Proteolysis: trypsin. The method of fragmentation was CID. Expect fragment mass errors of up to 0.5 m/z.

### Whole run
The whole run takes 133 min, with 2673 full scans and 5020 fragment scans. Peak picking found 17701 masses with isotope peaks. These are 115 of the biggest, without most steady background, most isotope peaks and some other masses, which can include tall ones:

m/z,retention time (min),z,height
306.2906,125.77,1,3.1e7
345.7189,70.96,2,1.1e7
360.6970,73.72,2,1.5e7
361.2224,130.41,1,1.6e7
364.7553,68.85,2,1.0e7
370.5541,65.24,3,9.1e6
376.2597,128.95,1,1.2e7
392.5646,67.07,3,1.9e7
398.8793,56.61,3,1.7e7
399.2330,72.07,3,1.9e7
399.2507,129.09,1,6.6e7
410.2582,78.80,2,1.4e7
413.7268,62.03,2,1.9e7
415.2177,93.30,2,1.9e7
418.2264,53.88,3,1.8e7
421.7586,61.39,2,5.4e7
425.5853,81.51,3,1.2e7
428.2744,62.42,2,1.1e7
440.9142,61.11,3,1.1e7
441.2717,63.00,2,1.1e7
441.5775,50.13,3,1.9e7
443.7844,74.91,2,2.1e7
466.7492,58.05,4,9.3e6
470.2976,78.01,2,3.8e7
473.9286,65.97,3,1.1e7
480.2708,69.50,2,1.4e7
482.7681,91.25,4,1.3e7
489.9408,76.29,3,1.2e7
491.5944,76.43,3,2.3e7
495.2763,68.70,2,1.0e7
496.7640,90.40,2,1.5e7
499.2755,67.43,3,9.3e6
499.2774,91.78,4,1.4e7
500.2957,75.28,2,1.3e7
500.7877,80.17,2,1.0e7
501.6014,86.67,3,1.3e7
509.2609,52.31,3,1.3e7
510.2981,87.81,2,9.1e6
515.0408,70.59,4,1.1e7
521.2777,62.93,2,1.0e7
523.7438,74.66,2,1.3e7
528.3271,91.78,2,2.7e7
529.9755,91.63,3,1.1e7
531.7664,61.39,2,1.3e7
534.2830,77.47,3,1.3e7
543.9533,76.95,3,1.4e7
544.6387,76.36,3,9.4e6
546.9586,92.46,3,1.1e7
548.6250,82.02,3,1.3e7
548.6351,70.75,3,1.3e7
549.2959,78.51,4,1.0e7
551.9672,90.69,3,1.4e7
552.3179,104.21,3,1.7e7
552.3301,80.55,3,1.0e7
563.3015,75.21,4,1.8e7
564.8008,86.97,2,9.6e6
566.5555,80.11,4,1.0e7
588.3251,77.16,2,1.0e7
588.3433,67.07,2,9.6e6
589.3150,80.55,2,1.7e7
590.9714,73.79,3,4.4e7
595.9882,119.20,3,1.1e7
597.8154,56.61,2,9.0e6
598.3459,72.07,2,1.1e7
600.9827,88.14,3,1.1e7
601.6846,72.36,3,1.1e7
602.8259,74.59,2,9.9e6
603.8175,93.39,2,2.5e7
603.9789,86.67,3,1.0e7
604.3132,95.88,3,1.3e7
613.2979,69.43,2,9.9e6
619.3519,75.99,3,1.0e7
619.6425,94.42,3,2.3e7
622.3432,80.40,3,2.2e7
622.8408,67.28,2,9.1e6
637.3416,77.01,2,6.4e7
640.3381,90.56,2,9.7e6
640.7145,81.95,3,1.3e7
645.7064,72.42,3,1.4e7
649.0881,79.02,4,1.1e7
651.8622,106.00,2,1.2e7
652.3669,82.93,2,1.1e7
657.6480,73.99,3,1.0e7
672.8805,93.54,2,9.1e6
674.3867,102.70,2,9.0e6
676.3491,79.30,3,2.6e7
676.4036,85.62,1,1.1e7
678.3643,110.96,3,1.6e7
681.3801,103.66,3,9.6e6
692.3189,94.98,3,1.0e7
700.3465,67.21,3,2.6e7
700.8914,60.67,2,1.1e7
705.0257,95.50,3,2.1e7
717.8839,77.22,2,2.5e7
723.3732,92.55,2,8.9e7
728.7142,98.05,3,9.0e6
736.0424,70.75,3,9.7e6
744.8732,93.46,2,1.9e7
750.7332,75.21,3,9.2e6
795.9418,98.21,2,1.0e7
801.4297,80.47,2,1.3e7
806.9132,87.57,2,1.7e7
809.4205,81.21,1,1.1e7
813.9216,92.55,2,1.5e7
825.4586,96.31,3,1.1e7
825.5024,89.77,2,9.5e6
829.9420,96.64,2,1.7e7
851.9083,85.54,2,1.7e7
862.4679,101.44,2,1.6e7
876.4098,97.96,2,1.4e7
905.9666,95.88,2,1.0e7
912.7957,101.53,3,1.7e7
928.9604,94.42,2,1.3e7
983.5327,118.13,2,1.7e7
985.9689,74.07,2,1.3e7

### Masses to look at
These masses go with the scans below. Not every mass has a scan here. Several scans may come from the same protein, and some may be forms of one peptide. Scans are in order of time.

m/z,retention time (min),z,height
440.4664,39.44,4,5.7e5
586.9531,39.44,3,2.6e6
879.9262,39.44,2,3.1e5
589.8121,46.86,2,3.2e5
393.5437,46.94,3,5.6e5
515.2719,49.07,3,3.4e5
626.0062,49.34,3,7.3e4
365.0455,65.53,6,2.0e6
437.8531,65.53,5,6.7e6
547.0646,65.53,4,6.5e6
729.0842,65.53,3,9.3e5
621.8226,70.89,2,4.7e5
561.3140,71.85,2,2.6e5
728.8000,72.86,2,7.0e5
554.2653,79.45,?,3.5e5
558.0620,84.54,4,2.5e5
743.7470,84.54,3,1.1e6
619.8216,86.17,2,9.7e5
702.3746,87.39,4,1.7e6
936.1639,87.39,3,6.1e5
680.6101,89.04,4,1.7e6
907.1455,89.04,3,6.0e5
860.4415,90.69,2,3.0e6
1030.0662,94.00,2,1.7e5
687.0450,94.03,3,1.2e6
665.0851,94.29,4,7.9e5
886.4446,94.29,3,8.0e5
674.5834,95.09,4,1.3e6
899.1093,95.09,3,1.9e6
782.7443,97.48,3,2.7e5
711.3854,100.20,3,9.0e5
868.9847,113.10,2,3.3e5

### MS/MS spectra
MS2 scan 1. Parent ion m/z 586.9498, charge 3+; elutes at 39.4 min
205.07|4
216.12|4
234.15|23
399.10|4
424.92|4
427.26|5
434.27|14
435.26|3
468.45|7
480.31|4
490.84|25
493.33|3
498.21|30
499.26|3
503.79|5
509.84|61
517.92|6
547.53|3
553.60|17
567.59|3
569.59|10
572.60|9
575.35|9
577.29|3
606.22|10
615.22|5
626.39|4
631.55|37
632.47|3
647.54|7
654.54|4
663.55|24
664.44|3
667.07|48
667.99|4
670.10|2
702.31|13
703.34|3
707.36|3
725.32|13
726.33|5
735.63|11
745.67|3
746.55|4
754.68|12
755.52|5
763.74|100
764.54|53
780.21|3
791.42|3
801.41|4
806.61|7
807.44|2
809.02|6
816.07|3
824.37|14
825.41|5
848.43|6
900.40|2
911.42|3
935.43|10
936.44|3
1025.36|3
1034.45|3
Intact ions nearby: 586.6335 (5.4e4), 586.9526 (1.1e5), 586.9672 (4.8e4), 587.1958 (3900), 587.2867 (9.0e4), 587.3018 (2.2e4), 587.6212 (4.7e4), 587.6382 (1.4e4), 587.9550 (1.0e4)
Leading candidate: TMGHAGAVVSGGKGDAESK
Match confidence: highly likely
Close rivals: nothing close
Annotated peaks: a2 205.07; y2-H2O 216.12; y2 234.15; y9++ 424.92; b4 427.26; y4 434.27; y4 isotope 435.26; y10++ 468.45; y16+++ 490.84; b5 498.21; b5 isotope 499.26; y17+++ 509.84; y11++ 517.92; y18+++ 553.60; b13++ 577.29; y6 606.22; b7 626.39; y14++ 631.55; b15++ 663.55; y15++ 667.07; b8-H2O 707.36; b8 725.32; y16++ 735.63; y17++ or b17++ 763.74; y8 791.42; b9 824.37; b9 isotope 825.41; y9 848.43; b10 911.42; y10 935.43; y10 isotope 936.44; y11 1034.45

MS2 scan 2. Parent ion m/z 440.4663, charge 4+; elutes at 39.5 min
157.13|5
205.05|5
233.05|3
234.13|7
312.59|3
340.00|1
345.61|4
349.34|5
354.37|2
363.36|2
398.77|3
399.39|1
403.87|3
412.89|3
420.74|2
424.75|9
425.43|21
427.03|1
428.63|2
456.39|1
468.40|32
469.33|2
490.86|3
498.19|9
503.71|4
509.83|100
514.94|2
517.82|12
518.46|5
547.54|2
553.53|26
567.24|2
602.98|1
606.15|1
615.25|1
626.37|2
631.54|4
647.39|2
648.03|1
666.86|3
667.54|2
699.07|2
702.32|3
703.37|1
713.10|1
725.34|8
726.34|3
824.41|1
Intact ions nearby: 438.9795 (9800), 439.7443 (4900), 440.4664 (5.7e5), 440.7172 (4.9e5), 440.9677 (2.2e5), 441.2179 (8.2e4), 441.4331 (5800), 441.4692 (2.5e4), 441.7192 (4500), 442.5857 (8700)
Same neutral mass as scan 1, at another charge and at about the same time. Shared peaks include that scan's y2, y9++, y10++, y11++, y14++, y15++, y17+++ and y18+++.
Leading candidate: TMGHAGAVVSGGKGDAESK
Match confidence: almost certain
Close rivals: nothing close
Annotated peaks: a2 205.05; b2 233.05; y2 234.13; b9++ 412.89; y9++ 424.75; y10++ 468.40; b5 498.19; y17+++ 509.83; y11++ 517.82; y18+++ 553.53; y12++ 567.24; y14++ 631.54; y15++ 666.86; b16++ 699.07; b8 725.34; b8 isotope 726.34; b9 824.41

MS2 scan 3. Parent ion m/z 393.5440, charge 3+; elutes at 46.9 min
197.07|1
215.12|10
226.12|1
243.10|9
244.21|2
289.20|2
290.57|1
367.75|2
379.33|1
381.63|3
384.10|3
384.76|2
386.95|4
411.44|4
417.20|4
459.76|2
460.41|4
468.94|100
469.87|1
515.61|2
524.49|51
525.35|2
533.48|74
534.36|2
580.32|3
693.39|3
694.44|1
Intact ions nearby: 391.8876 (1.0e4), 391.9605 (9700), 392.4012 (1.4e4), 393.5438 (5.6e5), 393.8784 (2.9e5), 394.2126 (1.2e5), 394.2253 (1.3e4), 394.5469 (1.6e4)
Leading candidate: IEDKLYQNR
Match confidence: almost certain
Close rivals: nothing close
Annotated peaks: a2 215.12; b2 243.10; y2 289.20; b6++ 381.63; y6++ 411.44; y3 417.20; y7++ 468.94; y8-H2O++ 524.49; y8++ 533.48; y4 580.32; y5 693.39; y5 isotope 694.44

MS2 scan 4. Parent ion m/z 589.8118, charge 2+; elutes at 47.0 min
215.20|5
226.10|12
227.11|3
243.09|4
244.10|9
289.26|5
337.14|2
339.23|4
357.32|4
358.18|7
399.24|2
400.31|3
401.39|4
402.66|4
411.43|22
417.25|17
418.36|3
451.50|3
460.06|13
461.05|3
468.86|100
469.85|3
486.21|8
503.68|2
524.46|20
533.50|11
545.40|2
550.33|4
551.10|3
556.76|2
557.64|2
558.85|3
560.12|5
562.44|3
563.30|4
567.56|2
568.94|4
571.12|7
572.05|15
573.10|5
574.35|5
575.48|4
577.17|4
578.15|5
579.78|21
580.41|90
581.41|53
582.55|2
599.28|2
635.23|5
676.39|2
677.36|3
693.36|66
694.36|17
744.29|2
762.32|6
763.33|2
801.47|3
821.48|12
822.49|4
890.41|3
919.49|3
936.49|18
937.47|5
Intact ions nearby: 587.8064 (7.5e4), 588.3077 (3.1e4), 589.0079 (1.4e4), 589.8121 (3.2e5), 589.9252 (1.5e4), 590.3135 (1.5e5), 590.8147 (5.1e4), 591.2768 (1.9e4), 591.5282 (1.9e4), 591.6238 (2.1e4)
The same neutral mass as scan 3, in a different charge state and at about the same time. Recurring here: scan 3's b2, y2, y3, y4, y5, y6++, y7++ and y8++.
Leading candidate: IEDKLYQNR
Match confidence: almost certain
Close rivals: nothing close
Annotated peaks: a2 215.20; b2-NH3 226.10; b2 243.09; b4++ 244.10; y2 289.26; b3 358.18; y3-H2O 399.24; y6++ 411.43; y3 417.25; y3 isotope 418.36; y7++ 468.86; b4 486.21; y8-H2O++ 524.46; y8++ 533.50; y4-NH3 563.30; y4 580.41; b5 599.28; y5-NH3 676.39; y5 693.36; y5 isotope 694.36; b6 762.32; b6 isotope 763.33; y6 821.48; y6 isotope 822.49; b7 890.41; y7-NH3 919.49; y7 936.49; y7 isotope 937.47

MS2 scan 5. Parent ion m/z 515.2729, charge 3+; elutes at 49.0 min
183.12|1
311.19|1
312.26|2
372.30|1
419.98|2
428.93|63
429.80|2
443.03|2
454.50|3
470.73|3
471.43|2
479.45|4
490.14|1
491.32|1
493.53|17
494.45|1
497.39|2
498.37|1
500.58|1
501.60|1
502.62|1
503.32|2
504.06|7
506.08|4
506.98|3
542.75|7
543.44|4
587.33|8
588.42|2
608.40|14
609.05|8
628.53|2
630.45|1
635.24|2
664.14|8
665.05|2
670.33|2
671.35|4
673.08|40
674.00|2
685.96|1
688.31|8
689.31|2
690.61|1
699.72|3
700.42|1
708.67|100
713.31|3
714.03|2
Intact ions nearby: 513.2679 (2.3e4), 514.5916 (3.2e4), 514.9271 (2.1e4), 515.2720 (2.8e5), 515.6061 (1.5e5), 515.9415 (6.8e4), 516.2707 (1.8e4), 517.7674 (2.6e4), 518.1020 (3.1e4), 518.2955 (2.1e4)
Leading candidate: KAEMVELRPSGGNR
Match confidence: almost certain
Close rivals: nothing close
Annotated peaks: y8++ 428.93; b8++ 479.45; y9++ 493.53; y10++ 542.75; y6 587.33; y6 isotope 588.42; y11++ 608.40; b6-H2O 670.33; b6-NH3 671.35; y12++ 673.08; b6 688.31; b6 isotope 689.31; y13++ 708.67

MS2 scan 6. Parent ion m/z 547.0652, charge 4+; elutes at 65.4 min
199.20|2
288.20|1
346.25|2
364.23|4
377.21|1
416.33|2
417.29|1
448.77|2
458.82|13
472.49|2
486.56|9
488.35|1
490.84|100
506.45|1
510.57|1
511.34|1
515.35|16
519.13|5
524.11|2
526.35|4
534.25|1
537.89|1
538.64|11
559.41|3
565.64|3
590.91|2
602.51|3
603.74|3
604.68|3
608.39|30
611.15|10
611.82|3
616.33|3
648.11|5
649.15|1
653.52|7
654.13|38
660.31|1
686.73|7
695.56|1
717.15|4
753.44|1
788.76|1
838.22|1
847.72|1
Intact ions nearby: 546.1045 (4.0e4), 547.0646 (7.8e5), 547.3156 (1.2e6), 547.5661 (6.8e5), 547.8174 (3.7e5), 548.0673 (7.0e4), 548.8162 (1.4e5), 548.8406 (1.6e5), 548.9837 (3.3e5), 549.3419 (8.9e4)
Leading candidate: LIHFVPRDNIVQHAELRK
Match confidence: almost certain
Close rivals: nothing close
Annotated peaks: b3 364.23; y8++ 490.84; y9-H2O++ or b9-NH3++ 538.64; y15+++ 608.39; y5 616.33; y16+++ 654.13; b12++ 717.15

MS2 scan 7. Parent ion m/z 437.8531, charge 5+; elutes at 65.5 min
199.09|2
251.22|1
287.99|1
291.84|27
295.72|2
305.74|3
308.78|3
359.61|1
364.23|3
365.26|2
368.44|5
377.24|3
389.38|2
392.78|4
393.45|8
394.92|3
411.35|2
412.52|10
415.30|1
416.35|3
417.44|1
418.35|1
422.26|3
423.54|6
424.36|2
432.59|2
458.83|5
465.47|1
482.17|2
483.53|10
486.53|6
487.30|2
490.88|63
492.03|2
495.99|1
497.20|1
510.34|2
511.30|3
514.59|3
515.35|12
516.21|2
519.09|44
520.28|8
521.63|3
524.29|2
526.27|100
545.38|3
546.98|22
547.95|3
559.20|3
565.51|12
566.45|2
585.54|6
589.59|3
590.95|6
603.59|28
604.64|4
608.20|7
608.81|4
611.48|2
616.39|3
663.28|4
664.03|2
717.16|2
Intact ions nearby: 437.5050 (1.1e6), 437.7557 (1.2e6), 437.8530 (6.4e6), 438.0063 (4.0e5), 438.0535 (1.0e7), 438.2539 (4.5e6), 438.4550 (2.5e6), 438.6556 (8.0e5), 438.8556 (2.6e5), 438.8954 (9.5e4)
Same neutral mass as scan 6, in a different charge state and at about the same time. Shared peaks include scan 6's b3, y5 and y8++.
Leading candidate: LIHFVPRDNIVQHAELRK
Match confidence: almost certain
Close rivals: nothing close
Annotated peaks: b3 364.23; y3 416.35; y8++ 490.88; b4 511.30; y13+++ 526.27; y4 545.38; b9++ 546.98; b10++ 603.59; y5 616.39

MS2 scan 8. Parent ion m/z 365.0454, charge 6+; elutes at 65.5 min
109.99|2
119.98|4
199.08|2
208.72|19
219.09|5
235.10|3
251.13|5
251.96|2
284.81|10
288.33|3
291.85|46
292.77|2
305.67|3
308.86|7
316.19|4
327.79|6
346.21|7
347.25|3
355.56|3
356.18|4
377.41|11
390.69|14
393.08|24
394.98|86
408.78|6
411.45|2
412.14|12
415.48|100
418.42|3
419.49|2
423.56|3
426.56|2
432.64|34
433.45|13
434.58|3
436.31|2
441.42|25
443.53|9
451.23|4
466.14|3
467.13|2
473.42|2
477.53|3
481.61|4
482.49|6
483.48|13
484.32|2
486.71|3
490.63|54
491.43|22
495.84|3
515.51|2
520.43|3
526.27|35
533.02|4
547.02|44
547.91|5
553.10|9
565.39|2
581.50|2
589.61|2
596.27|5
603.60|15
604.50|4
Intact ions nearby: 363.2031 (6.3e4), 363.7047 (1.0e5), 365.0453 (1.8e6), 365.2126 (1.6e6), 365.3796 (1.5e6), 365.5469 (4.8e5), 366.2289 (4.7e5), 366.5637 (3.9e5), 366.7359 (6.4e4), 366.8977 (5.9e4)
The same neutral mass as scan 7, in a different charge state and at about the same time. Recurring here: scan 7's b9++, b10++ and y13+++.
Leading candidate: LIHFVPRDNIVQHAELRK
Match confidence: almost certain
Close rivals: nothing close
Annotated peaks: Imm-H 109.99; a2 199.08; y3++ 208.72; y6++ 377.41; b7++ 432.64; y7++ 441.42; y13+++ 526.27; b9++ 547.02; b10++ 603.60

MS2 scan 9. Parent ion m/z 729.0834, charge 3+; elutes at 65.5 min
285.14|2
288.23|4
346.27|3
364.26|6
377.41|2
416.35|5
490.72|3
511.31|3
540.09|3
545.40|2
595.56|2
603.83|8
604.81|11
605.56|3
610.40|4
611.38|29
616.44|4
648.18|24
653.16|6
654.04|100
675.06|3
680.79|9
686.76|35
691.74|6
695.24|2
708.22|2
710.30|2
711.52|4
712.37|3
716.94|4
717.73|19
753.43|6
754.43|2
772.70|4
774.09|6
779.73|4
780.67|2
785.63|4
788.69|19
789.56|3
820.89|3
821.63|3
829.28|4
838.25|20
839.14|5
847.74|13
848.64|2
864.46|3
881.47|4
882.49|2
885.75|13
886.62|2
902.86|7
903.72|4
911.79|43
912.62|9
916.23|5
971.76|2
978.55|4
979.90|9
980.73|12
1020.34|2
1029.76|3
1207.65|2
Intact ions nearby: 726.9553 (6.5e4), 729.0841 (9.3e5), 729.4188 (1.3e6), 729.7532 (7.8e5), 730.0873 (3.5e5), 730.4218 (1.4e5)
Same neutral mass as scan 7, in a different charge state and at about the same time. Recurring here: that scan's b3, b4, y3, y4 and y5.
Leading candidate: LIHFVPRDNIVQHAELRK
Match confidence: almost certain
Close rivals: nothing close
Annotated peaks: b3-H2O 346.27; b3 364.26; y3 416.35; b4 511.31; y4 545.40; y10++ 604.81; b5 610.40; y5 616.44; y16+++ 654.04; b17+++ 680.79; b12++ 716.94; y6 753.43; y6 isotope 754.43; b13++ 785.63; y13++ 788.69; y14++ 838.25; y7-NH3 864.46; y7 881.47; y7 isotope 882.49; b15++ 885.75; y15++ 911.79; b8 978.55; y16++ 979.90; y8 980.73; b17++ 1020.34; y10 1207.65

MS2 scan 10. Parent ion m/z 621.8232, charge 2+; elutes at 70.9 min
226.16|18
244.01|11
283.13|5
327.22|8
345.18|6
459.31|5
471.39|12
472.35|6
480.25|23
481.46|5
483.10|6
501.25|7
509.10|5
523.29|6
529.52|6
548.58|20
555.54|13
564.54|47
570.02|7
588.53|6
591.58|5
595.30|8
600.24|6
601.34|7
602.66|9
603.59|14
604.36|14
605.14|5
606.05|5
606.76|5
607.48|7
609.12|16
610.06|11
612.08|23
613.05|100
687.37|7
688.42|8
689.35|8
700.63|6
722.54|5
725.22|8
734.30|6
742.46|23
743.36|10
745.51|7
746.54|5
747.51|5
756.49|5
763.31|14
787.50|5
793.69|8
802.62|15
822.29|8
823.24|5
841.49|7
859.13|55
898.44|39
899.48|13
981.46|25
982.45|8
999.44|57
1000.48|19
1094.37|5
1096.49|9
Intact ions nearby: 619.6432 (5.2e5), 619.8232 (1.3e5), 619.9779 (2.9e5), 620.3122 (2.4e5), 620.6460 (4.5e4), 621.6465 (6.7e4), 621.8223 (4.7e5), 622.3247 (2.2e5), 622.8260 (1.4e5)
Leading candidate: DKTGVFDGYIK
Match confidence: almost certain
Close rivals: nothing close
Annotated peaks: b2-H2O 226.16; b2 244.01; b3-H2O 327.22; b3 345.18; y4 480.25; b5 501.25; y10++ 564.54; y5 595.30; prec-H2O++ 613.05; y6 742.46; y6 isotope 743.36; b7 763.31; y7 841.49; y8 898.44; y8 isotope 899.48; y9-H2O 981.46; y9 999.44; y9 isotope 1000.48; b10 1096.49

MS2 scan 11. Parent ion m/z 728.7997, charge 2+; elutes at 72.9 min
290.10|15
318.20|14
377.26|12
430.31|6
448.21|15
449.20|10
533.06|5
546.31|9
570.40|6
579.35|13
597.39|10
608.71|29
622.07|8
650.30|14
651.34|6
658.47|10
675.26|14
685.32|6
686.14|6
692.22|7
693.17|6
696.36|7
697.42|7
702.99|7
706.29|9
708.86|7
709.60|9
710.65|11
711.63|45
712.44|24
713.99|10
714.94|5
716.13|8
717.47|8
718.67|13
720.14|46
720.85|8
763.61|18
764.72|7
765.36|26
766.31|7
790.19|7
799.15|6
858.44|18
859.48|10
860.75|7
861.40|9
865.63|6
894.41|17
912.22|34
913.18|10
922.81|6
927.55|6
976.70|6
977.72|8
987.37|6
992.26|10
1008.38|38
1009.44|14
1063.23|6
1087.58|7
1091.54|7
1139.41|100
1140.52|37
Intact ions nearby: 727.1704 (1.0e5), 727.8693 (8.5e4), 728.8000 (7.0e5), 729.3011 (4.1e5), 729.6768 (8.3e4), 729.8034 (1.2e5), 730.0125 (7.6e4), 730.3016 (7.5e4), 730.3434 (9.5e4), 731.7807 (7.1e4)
Leading candidate: WMMNEDAMATEK
Match confidence: almost certain
Close rivals: nothing close
Annotated peaks: a2 290.10; b2 318.20; y3 377.26; y4-H2O 430.31; y4 448.21; b3 449.20; b4-NH3 546.31; y10++ 570.40; y5 579.35; y6 650.30; y6 isotope 651.34; b5-NH3 675.26; b5 692.22; prec-H2O++ 720.14; y7 765.36; y7 isotope 766.31; b6-NH3 790.19; b7-NH3 861.40; y8 894.41; b8-NH3 992.26; y9 1008.38; y10 1139.41; y10 isotope 1140.52

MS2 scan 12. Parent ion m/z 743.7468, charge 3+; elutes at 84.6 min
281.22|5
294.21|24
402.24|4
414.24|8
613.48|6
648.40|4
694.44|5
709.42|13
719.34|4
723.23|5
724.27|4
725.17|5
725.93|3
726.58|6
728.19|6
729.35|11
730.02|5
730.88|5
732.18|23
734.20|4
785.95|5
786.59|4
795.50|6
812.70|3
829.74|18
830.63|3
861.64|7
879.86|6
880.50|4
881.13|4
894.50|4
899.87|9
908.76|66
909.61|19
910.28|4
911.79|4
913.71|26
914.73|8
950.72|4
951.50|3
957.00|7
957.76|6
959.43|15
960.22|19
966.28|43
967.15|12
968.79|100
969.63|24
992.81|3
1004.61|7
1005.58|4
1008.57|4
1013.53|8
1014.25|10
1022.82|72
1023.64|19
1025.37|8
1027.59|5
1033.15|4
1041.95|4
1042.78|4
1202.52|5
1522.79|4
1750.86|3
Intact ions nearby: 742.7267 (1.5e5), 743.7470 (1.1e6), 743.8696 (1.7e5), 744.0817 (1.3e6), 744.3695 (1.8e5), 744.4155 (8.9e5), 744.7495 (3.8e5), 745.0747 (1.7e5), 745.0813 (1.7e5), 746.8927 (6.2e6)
Leading candidate: GKLDGTSIRVPTPNVSVVDFK
Match confidence: almost certain
Close rivals: nothing close
Annotated peaks: b3-H2O 281.22; y2 294.21; b4 414.24; b12++ 613.48; y6 694.44; y13++ 729.35; y14++ 785.95; y15++ 829.74; b17++ 861.64; y17-H2O++ or y17-NH3++ 899.87; y17++ 908.76; y18-H2O++ 957.00; b19-H2O++ 959.43; y18++ 966.28; b19++ 968.79; y9 1004.61; y9 isotope 1005.58; y19-H2O++ 1013.53; y19++ 1022.82; b10 1027.59; b20-H2O++ 1033.15; y11 1202.52

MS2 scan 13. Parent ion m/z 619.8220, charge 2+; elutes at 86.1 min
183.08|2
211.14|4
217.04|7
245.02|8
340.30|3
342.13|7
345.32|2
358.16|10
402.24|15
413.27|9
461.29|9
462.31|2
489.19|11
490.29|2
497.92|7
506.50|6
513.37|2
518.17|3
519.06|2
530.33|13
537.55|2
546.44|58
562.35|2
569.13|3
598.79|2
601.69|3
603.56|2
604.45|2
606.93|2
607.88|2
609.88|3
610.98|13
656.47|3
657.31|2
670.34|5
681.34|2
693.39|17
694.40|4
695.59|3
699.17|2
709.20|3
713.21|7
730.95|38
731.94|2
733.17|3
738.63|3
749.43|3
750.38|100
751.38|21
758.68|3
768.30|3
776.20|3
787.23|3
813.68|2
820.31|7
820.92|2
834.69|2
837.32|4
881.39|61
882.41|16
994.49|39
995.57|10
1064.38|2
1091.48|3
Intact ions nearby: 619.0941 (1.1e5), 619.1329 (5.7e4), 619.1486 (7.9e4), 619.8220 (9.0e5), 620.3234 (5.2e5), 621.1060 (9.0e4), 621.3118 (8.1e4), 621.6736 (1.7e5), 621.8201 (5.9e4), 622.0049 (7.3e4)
Leading candidate: FPLMGYQGGLR
Match confidence: almost certain
Close rivals: nothing close
Annotated peaks: a2 217.04; b2 245.02; b3-H2O 340.30; b3 358.16; y4 402.24; a4 461.29; b4 489.19; b4 isotope 490.29; y9++ 497.92; y5 530.33; y10++ 546.44; prec-H2O++ 610.98; a6 681.34; y6 693.39; y6 isotope 694.40; b6 709.20; y7 750.38; y7 isotope 751.38; b7-NH3 820.31; b7 837.32; y8 881.39; y8 isotope 882.41; y9 994.49; y9 isotope 995.57; y10 1091.48

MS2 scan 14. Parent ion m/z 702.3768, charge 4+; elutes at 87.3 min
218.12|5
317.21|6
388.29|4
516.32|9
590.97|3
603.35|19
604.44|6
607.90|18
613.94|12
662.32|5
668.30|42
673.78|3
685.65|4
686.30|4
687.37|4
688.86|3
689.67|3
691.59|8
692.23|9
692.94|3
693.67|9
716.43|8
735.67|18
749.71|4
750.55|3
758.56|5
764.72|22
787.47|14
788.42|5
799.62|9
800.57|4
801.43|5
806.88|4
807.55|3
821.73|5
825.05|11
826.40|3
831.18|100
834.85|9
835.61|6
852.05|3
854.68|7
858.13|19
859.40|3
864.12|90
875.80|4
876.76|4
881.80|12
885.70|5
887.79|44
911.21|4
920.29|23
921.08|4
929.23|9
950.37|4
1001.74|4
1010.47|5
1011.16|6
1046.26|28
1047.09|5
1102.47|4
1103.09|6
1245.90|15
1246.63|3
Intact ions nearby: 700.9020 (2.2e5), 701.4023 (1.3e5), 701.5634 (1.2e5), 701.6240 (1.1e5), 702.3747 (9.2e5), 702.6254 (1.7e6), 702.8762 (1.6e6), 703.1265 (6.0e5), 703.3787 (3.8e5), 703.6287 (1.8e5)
Leading candidate: AVLLTDRHFAGSDTLATSYALSQAVAK
Match confidence: almost certain
Close rivals: nothing close
Annotated peaks: y2 218.12; y3 317.21; y4 388.29; y5 516.32; y6 603.35; y6 isotope 604.44; y7 716.43; b21+++ 735.67; b22+++ or y22-H2O+++ 764.72; y8 787.47; y8 isotope 788.42; b15++ 799.62; b24+++ 831.18; b16++ 834.85; b25+++ 864.12; b17++ 885.70; b26+++ 887.79; b18++ 929.23; b20++ 1046.26; b24++ 1245.90

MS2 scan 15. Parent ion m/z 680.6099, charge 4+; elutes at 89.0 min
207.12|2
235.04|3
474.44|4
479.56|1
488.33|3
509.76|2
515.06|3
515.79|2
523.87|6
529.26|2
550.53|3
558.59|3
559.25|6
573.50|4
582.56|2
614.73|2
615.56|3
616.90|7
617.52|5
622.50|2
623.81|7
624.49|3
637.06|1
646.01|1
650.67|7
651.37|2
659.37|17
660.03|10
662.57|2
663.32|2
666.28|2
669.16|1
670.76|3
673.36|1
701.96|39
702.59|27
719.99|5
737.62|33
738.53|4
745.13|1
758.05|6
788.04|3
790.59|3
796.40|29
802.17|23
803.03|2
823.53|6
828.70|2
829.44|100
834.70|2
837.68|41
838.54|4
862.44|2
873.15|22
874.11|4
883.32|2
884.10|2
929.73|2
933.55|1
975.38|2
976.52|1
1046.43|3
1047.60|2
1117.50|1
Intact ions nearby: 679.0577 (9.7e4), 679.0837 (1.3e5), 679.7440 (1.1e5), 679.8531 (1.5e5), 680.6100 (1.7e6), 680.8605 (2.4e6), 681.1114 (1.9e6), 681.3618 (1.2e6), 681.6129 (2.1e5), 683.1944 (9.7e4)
Leading candidate: AYVDNGNKLAAEAGLSDLSLEDVVKK
Match confidence: almost certain
Close rivals: nothing close
Annotated peaks: a2 207.12; b2 235.04; b9++ 488.33; b10++ 523.87; y10++ 573.50; y11++ 616.90; b12++ 623.81; b13++ 659.37; y13++ 701.96; y14++ 737.62; b16++ 788.04; y23+++ 796.40; y15++ 802.17; y24+++ 829.44; y16++ 837.68; b8 862.44; y17++ 873.15; y18++ 929.73; b10 1046.43; b10 isotope 1047.60

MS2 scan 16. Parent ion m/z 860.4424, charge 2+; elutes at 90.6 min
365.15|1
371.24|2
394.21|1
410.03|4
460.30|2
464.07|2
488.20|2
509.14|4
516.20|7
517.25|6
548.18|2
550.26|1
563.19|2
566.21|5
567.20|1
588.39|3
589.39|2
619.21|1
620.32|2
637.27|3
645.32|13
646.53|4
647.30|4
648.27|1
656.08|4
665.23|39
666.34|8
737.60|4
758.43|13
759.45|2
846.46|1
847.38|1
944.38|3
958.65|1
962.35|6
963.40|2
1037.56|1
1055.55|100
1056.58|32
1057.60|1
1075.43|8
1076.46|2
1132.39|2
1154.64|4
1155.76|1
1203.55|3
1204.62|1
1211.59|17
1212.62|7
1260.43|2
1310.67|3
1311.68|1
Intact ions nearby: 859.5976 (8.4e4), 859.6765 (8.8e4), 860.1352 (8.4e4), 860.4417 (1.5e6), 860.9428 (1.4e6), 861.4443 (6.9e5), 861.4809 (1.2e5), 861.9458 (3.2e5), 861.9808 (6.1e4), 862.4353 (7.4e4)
Leading candidate: DMYVGVPTVIGAGGVER
Match confidence: almost certain
Close rivals: nothing close
Annotated peaks: b3 410.03; b4 509.14; y5 517.25; b5 566.21; b5 isotope 567.20; y6 588.39; a6 637.27; y7 645.32; b6-H2O 647.30; b6-H2O isotope 648.27; y14++ 656.08; b6 665.23; b6 isotope 666.34; y15++ 737.60; y8 758.43; y8 isotope 759.45; b9-H2O 944.38; b9 962.35; b9 isotope 963.40; y11 1055.55; y11 isotope 1056.58; b10 1075.43; b10 isotope 1076.46; y12 1154.64; y12 isotope 1155.76; b12 1203.55; b12 isotope 1204.62; y13 1211.59; y13 isotope 1212.62; y14 1310.67; y14 isotope 1311.68

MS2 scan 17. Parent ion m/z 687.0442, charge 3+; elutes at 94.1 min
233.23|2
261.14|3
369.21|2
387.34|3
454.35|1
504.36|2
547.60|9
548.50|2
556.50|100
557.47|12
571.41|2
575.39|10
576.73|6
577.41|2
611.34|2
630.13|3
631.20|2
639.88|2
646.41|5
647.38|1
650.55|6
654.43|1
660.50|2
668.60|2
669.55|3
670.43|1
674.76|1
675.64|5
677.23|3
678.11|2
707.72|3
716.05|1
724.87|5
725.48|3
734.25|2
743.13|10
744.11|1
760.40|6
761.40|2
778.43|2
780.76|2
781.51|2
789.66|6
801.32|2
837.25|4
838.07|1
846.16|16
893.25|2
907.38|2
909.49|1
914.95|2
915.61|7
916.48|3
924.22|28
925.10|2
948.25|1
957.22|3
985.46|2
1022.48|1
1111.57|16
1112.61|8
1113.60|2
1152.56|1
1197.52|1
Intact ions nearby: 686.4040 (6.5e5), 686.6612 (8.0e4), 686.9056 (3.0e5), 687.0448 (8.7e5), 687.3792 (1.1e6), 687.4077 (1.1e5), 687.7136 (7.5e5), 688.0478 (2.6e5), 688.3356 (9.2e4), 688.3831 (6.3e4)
Leading candidate: VLGVLEGIQKN(deam)FNAAQTGAK
Match confidence: almost certain
Close rivals: nothing close
Annotated peaks: y6 575.39; b11++ 576.73; y7 646.41; y7 isotope 647.38; b7 668.60; b13++ 707.72; y14++ 724.87; b14++ 743.13; y8 760.40; y8 isotope 761.40; y15++ 789.66; y16++ 846.16; y18++ 924.22; b19++ 957.22

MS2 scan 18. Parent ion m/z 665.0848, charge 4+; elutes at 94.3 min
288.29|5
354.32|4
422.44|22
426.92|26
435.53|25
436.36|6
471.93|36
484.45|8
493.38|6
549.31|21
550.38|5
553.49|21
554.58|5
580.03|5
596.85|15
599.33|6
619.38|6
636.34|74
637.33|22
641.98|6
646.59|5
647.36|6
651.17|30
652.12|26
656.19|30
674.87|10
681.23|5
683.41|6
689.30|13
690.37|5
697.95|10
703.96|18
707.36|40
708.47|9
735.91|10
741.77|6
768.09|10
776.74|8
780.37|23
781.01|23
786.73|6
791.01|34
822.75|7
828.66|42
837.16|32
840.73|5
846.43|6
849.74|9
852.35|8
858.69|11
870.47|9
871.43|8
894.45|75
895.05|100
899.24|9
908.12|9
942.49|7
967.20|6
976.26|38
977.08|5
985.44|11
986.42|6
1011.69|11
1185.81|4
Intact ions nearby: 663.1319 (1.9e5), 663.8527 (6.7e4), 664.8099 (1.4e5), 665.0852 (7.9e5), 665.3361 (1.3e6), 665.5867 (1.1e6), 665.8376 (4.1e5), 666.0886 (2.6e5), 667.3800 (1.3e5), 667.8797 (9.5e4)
Leading candidate: YHIGQPFVYPKNDLDYASNFLR
Match confidence: almost certain
Close rivals: nothing close
Annotated peaks: y2 288.29; y6++ 354.32; b7++ 422.44; b8++ 471.93; y8++ 493.38; y4 549.31; y4 isotope 550.38; b9++ 553.49; b15+++ 596.85; b5 599.33; y5-NH3 619.38; y5 636.34; y5 isotope 637.33; b16+++ 651.17; b17+++ 674.87; y6-H2O 689.30; b18+++ 703.96; y6 707.36; y6 isotope 708.47; y13-H2O++ 768.09; b13++ 780.37; b20+++ 791.01; b21+++ 828.66; b14++ 837.16; y7-H2O 852.35; y14++ 858.69; y7 870.47; b15++ 894.45; y15++ 908.12; b8 942.49; b16++ 976.26; y8 985.44; y8 isotope 986.42; b17++ 1011.69

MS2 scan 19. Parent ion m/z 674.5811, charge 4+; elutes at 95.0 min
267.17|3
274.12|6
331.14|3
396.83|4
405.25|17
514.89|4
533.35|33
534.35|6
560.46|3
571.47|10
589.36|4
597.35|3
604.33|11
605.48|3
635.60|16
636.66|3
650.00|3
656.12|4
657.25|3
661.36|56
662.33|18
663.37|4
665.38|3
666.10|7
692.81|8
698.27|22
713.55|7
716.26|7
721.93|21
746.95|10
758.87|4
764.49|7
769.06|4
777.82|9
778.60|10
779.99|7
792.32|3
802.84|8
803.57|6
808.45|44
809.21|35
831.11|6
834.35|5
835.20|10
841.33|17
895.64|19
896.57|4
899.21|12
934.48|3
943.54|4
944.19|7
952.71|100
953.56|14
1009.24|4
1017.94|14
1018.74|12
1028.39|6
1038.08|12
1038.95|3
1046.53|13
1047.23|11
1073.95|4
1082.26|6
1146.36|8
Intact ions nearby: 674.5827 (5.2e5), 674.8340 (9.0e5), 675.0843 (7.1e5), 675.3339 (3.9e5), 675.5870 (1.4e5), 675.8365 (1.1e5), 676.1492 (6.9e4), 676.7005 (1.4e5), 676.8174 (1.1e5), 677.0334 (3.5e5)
Leading candidate: DGVSVAKEIELEDKFENMGAQMVR
Match confidence: almost certain
Close rivals: nothing close
Annotated peaks: y4++ 267.17; y2 274.12; y7++ 396.83; y3 405.25; b10++ 514.89; y4 533.35; y4 isotope 534.35; b11++ 571.47; y5 604.33; y5 isotope 605.48; b17+++ or b12++ 635.60; y6 661.36; y6 isotope 662.33; b19+++ 698.27; y12++ 713.55; b20+++ 721.93; y19+++ 746.95; y13++ 777.82; y7 792.32; b22+++ 808.45; b15++ 831.11; y14++ 834.35; b23+++ 841.33; b16++ 895.64; y15++ 899.21; b17++ 952.71; b18++ 1017.94; b19++ 1046.53; b20++ 1082.26

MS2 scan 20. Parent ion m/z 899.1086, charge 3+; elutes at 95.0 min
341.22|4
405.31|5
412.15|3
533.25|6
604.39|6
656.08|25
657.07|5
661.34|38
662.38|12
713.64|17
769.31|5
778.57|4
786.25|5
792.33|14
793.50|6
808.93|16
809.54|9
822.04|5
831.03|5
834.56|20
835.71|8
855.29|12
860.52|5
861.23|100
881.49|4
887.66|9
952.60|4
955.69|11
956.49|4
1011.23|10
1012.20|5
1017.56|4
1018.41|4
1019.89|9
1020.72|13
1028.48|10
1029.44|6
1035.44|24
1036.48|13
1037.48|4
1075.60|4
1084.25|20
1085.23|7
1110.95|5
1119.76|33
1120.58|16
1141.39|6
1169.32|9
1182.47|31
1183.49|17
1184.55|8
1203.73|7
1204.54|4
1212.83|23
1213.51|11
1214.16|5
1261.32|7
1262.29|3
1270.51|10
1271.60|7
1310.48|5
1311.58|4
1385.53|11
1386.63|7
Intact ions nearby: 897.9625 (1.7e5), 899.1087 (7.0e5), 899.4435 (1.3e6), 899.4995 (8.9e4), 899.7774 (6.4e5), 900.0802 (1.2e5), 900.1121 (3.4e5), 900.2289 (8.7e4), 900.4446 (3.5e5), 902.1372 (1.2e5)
Same neutral mass as scan 19, at another charge and at about the same time. Recurring here: scan 19's b17++, y3, y4, y5, y6, y7, y12++ and y14++.
Leading candidate: DGVSVAKEIELEDKFENMGAQMVR
Match confidence: almost certain
Close rivals: nothing close
Annotated peaks: y3 405.31; y4 533.25; y5 604.39; y11++ 656.08; y6 661.34; y6 isotope 662.38; y12++ 713.64; b8 786.25; y7 792.33; y7 isotope 793.50; y21+++ 808.93; b15++ 831.03; y14++ 834.56; y23+++ 861.23; b9-H2O 881.49; b17++ 952.60; y16++ 955.69; y17++ 1019.89; b10 1028.48; b10 isotope 1029.44; y9 1035.44; y9 isotope 1036.48; y18++ 1084.25; y19++ 1119.76; y20++ 1169.32; y10 1182.47; y10 isotope 1183.49; y21++ 1212.83; b12 1270.51; b12 isotope 1271.60; y11 1310.48; y11 isotope 1311.58; b13 1385.53; b13 isotope 1386.63

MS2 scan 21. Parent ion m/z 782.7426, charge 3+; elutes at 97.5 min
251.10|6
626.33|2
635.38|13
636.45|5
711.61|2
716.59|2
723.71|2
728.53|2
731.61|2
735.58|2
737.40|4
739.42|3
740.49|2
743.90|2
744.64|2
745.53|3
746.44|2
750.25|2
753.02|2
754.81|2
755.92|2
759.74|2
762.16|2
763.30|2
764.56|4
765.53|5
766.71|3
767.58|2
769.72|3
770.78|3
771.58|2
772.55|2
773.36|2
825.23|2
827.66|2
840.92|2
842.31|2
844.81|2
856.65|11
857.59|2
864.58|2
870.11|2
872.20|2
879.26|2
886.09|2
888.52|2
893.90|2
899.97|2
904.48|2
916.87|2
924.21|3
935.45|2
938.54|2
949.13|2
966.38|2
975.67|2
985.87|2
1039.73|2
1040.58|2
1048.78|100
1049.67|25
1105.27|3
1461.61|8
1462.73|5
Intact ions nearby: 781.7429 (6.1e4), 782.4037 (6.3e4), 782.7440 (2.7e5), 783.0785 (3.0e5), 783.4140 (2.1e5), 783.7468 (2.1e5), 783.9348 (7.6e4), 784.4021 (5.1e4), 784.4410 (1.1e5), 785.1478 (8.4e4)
Leading candidate: HLPTMLTSDLALRFDPVYEK
Match confidence: highly likely
Close rivals: nothing close
Annotated peaks: b2 251.10; y5 635.38; y5 isotope 636.45; y19+++ 737.40; b15++ 856.65; y18-H2O++ 1039.73; y18++ 1048.78; y19++ 1105.27

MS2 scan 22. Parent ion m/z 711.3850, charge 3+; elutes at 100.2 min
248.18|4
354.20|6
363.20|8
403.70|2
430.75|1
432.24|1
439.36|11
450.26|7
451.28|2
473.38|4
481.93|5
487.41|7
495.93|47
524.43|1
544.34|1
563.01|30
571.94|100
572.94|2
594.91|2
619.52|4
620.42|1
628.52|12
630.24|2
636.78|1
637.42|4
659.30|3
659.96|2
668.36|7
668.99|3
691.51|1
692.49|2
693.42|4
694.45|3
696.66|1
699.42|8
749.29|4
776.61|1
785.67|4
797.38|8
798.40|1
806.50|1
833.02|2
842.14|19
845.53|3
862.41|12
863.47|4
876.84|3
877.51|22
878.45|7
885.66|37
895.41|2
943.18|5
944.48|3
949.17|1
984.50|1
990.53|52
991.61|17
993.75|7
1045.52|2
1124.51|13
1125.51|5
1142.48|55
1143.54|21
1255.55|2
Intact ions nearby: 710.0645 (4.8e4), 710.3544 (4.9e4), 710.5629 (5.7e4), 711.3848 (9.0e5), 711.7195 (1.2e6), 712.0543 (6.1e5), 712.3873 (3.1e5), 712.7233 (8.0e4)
Leading candidate: no peptide assigned

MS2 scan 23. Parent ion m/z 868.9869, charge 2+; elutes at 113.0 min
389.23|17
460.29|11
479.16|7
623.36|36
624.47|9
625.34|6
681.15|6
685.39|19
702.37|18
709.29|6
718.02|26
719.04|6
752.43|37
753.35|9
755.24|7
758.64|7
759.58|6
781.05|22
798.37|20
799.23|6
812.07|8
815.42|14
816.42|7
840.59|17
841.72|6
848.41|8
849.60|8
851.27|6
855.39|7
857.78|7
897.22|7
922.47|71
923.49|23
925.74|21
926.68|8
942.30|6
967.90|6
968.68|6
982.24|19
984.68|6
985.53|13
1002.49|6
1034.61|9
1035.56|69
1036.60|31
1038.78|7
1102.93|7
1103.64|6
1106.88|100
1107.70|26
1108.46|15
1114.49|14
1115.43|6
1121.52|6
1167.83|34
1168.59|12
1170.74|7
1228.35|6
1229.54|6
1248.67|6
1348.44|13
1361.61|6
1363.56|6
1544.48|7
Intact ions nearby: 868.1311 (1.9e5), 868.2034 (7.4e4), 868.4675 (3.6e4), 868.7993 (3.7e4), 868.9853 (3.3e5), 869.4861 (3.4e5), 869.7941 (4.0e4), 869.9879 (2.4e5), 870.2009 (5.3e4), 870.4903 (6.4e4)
Leading candidate: IFIDNVLGLEYATIR
Match confidence: almost certain
Close rivals: nothing close
Annotated peaks: y3 389.23; y4 460.29; y5 623.36; y5 isotope 624.47; b6-NH3 685.39; b6 702.37; y6 752.43; y6 isotope 753.35; b7-NH3 798.37; b7-NH3 isotope 799.23; b7 815.42; b7 isotope 816.42; y7-NH3 848.41; b8-NH3 855.39; y8 922.47; y8 isotope 923.49; b9 985.53; y9 1035.56; y9 isotope 1036.60; b10 1114.49; b10 isotope 1115.43; y11 1248.67; y12 1363.56

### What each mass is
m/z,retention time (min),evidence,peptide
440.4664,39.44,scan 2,TMGHAGAVVSGGKGDAESK
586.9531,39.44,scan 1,TMGHAGAVVSGGKGDAESK
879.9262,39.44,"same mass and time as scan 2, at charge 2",TMGHAGAVVSGGKGDAESK
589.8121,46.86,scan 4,IEDKLYQNR
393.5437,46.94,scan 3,IEDKLYQNR
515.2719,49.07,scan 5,KAEMVELRPSGGNR
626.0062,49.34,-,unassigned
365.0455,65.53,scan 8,LIHFVPRDNIVQHAELRK
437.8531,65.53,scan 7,LIHFVPRDNIVQHAELRK
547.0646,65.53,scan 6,LIHFVPRDNIVQHAELRK
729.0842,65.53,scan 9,LIHFVPRDNIVQHAELRK
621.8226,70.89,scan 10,DKTGVFDGYIK
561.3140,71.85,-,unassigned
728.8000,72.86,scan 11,WMMNEDAMATEK
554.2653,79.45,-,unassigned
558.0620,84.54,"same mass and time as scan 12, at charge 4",GKLDGTSIRVPTPNVSVVDFK
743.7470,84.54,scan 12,GKLDGTSIRVPTPNVSVVDFK
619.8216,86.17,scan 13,FPLMGYQGGLR
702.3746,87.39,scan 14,AVLLTDRHFAGSDTLATSYALSQAVAK
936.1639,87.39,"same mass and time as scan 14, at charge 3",AVLLTDRHFAGSDTLATSYALSQAVAK
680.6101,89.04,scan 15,AYVDNGNKLAAEAGLSDLSLEDVVKK
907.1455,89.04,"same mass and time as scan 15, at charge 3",AYVDNGNKLAAEAGLSDLSLEDVVKK
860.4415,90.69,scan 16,DMYVGVPTVIGAGGVER
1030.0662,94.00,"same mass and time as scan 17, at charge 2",VLGVLEGIQKN(deam)FNAAQTGAK
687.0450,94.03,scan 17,VLGVLEGIQKN(deam)FNAAQTGAK
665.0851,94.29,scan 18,YHIGQPFVYPKNDLDYASNFLR
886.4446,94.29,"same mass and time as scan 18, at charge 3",YHIGQPFVYPKNDLDYASNFLR
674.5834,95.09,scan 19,DGVSVAKEIELEDKFENMGAQMVR
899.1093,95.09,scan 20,DGVSVAKEIELEDKFENMGAQMVR
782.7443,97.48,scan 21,HLPTMLTSDLALRFDPVYEK
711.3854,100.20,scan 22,unassigned
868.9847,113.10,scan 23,IFIDNVLGLEYATIR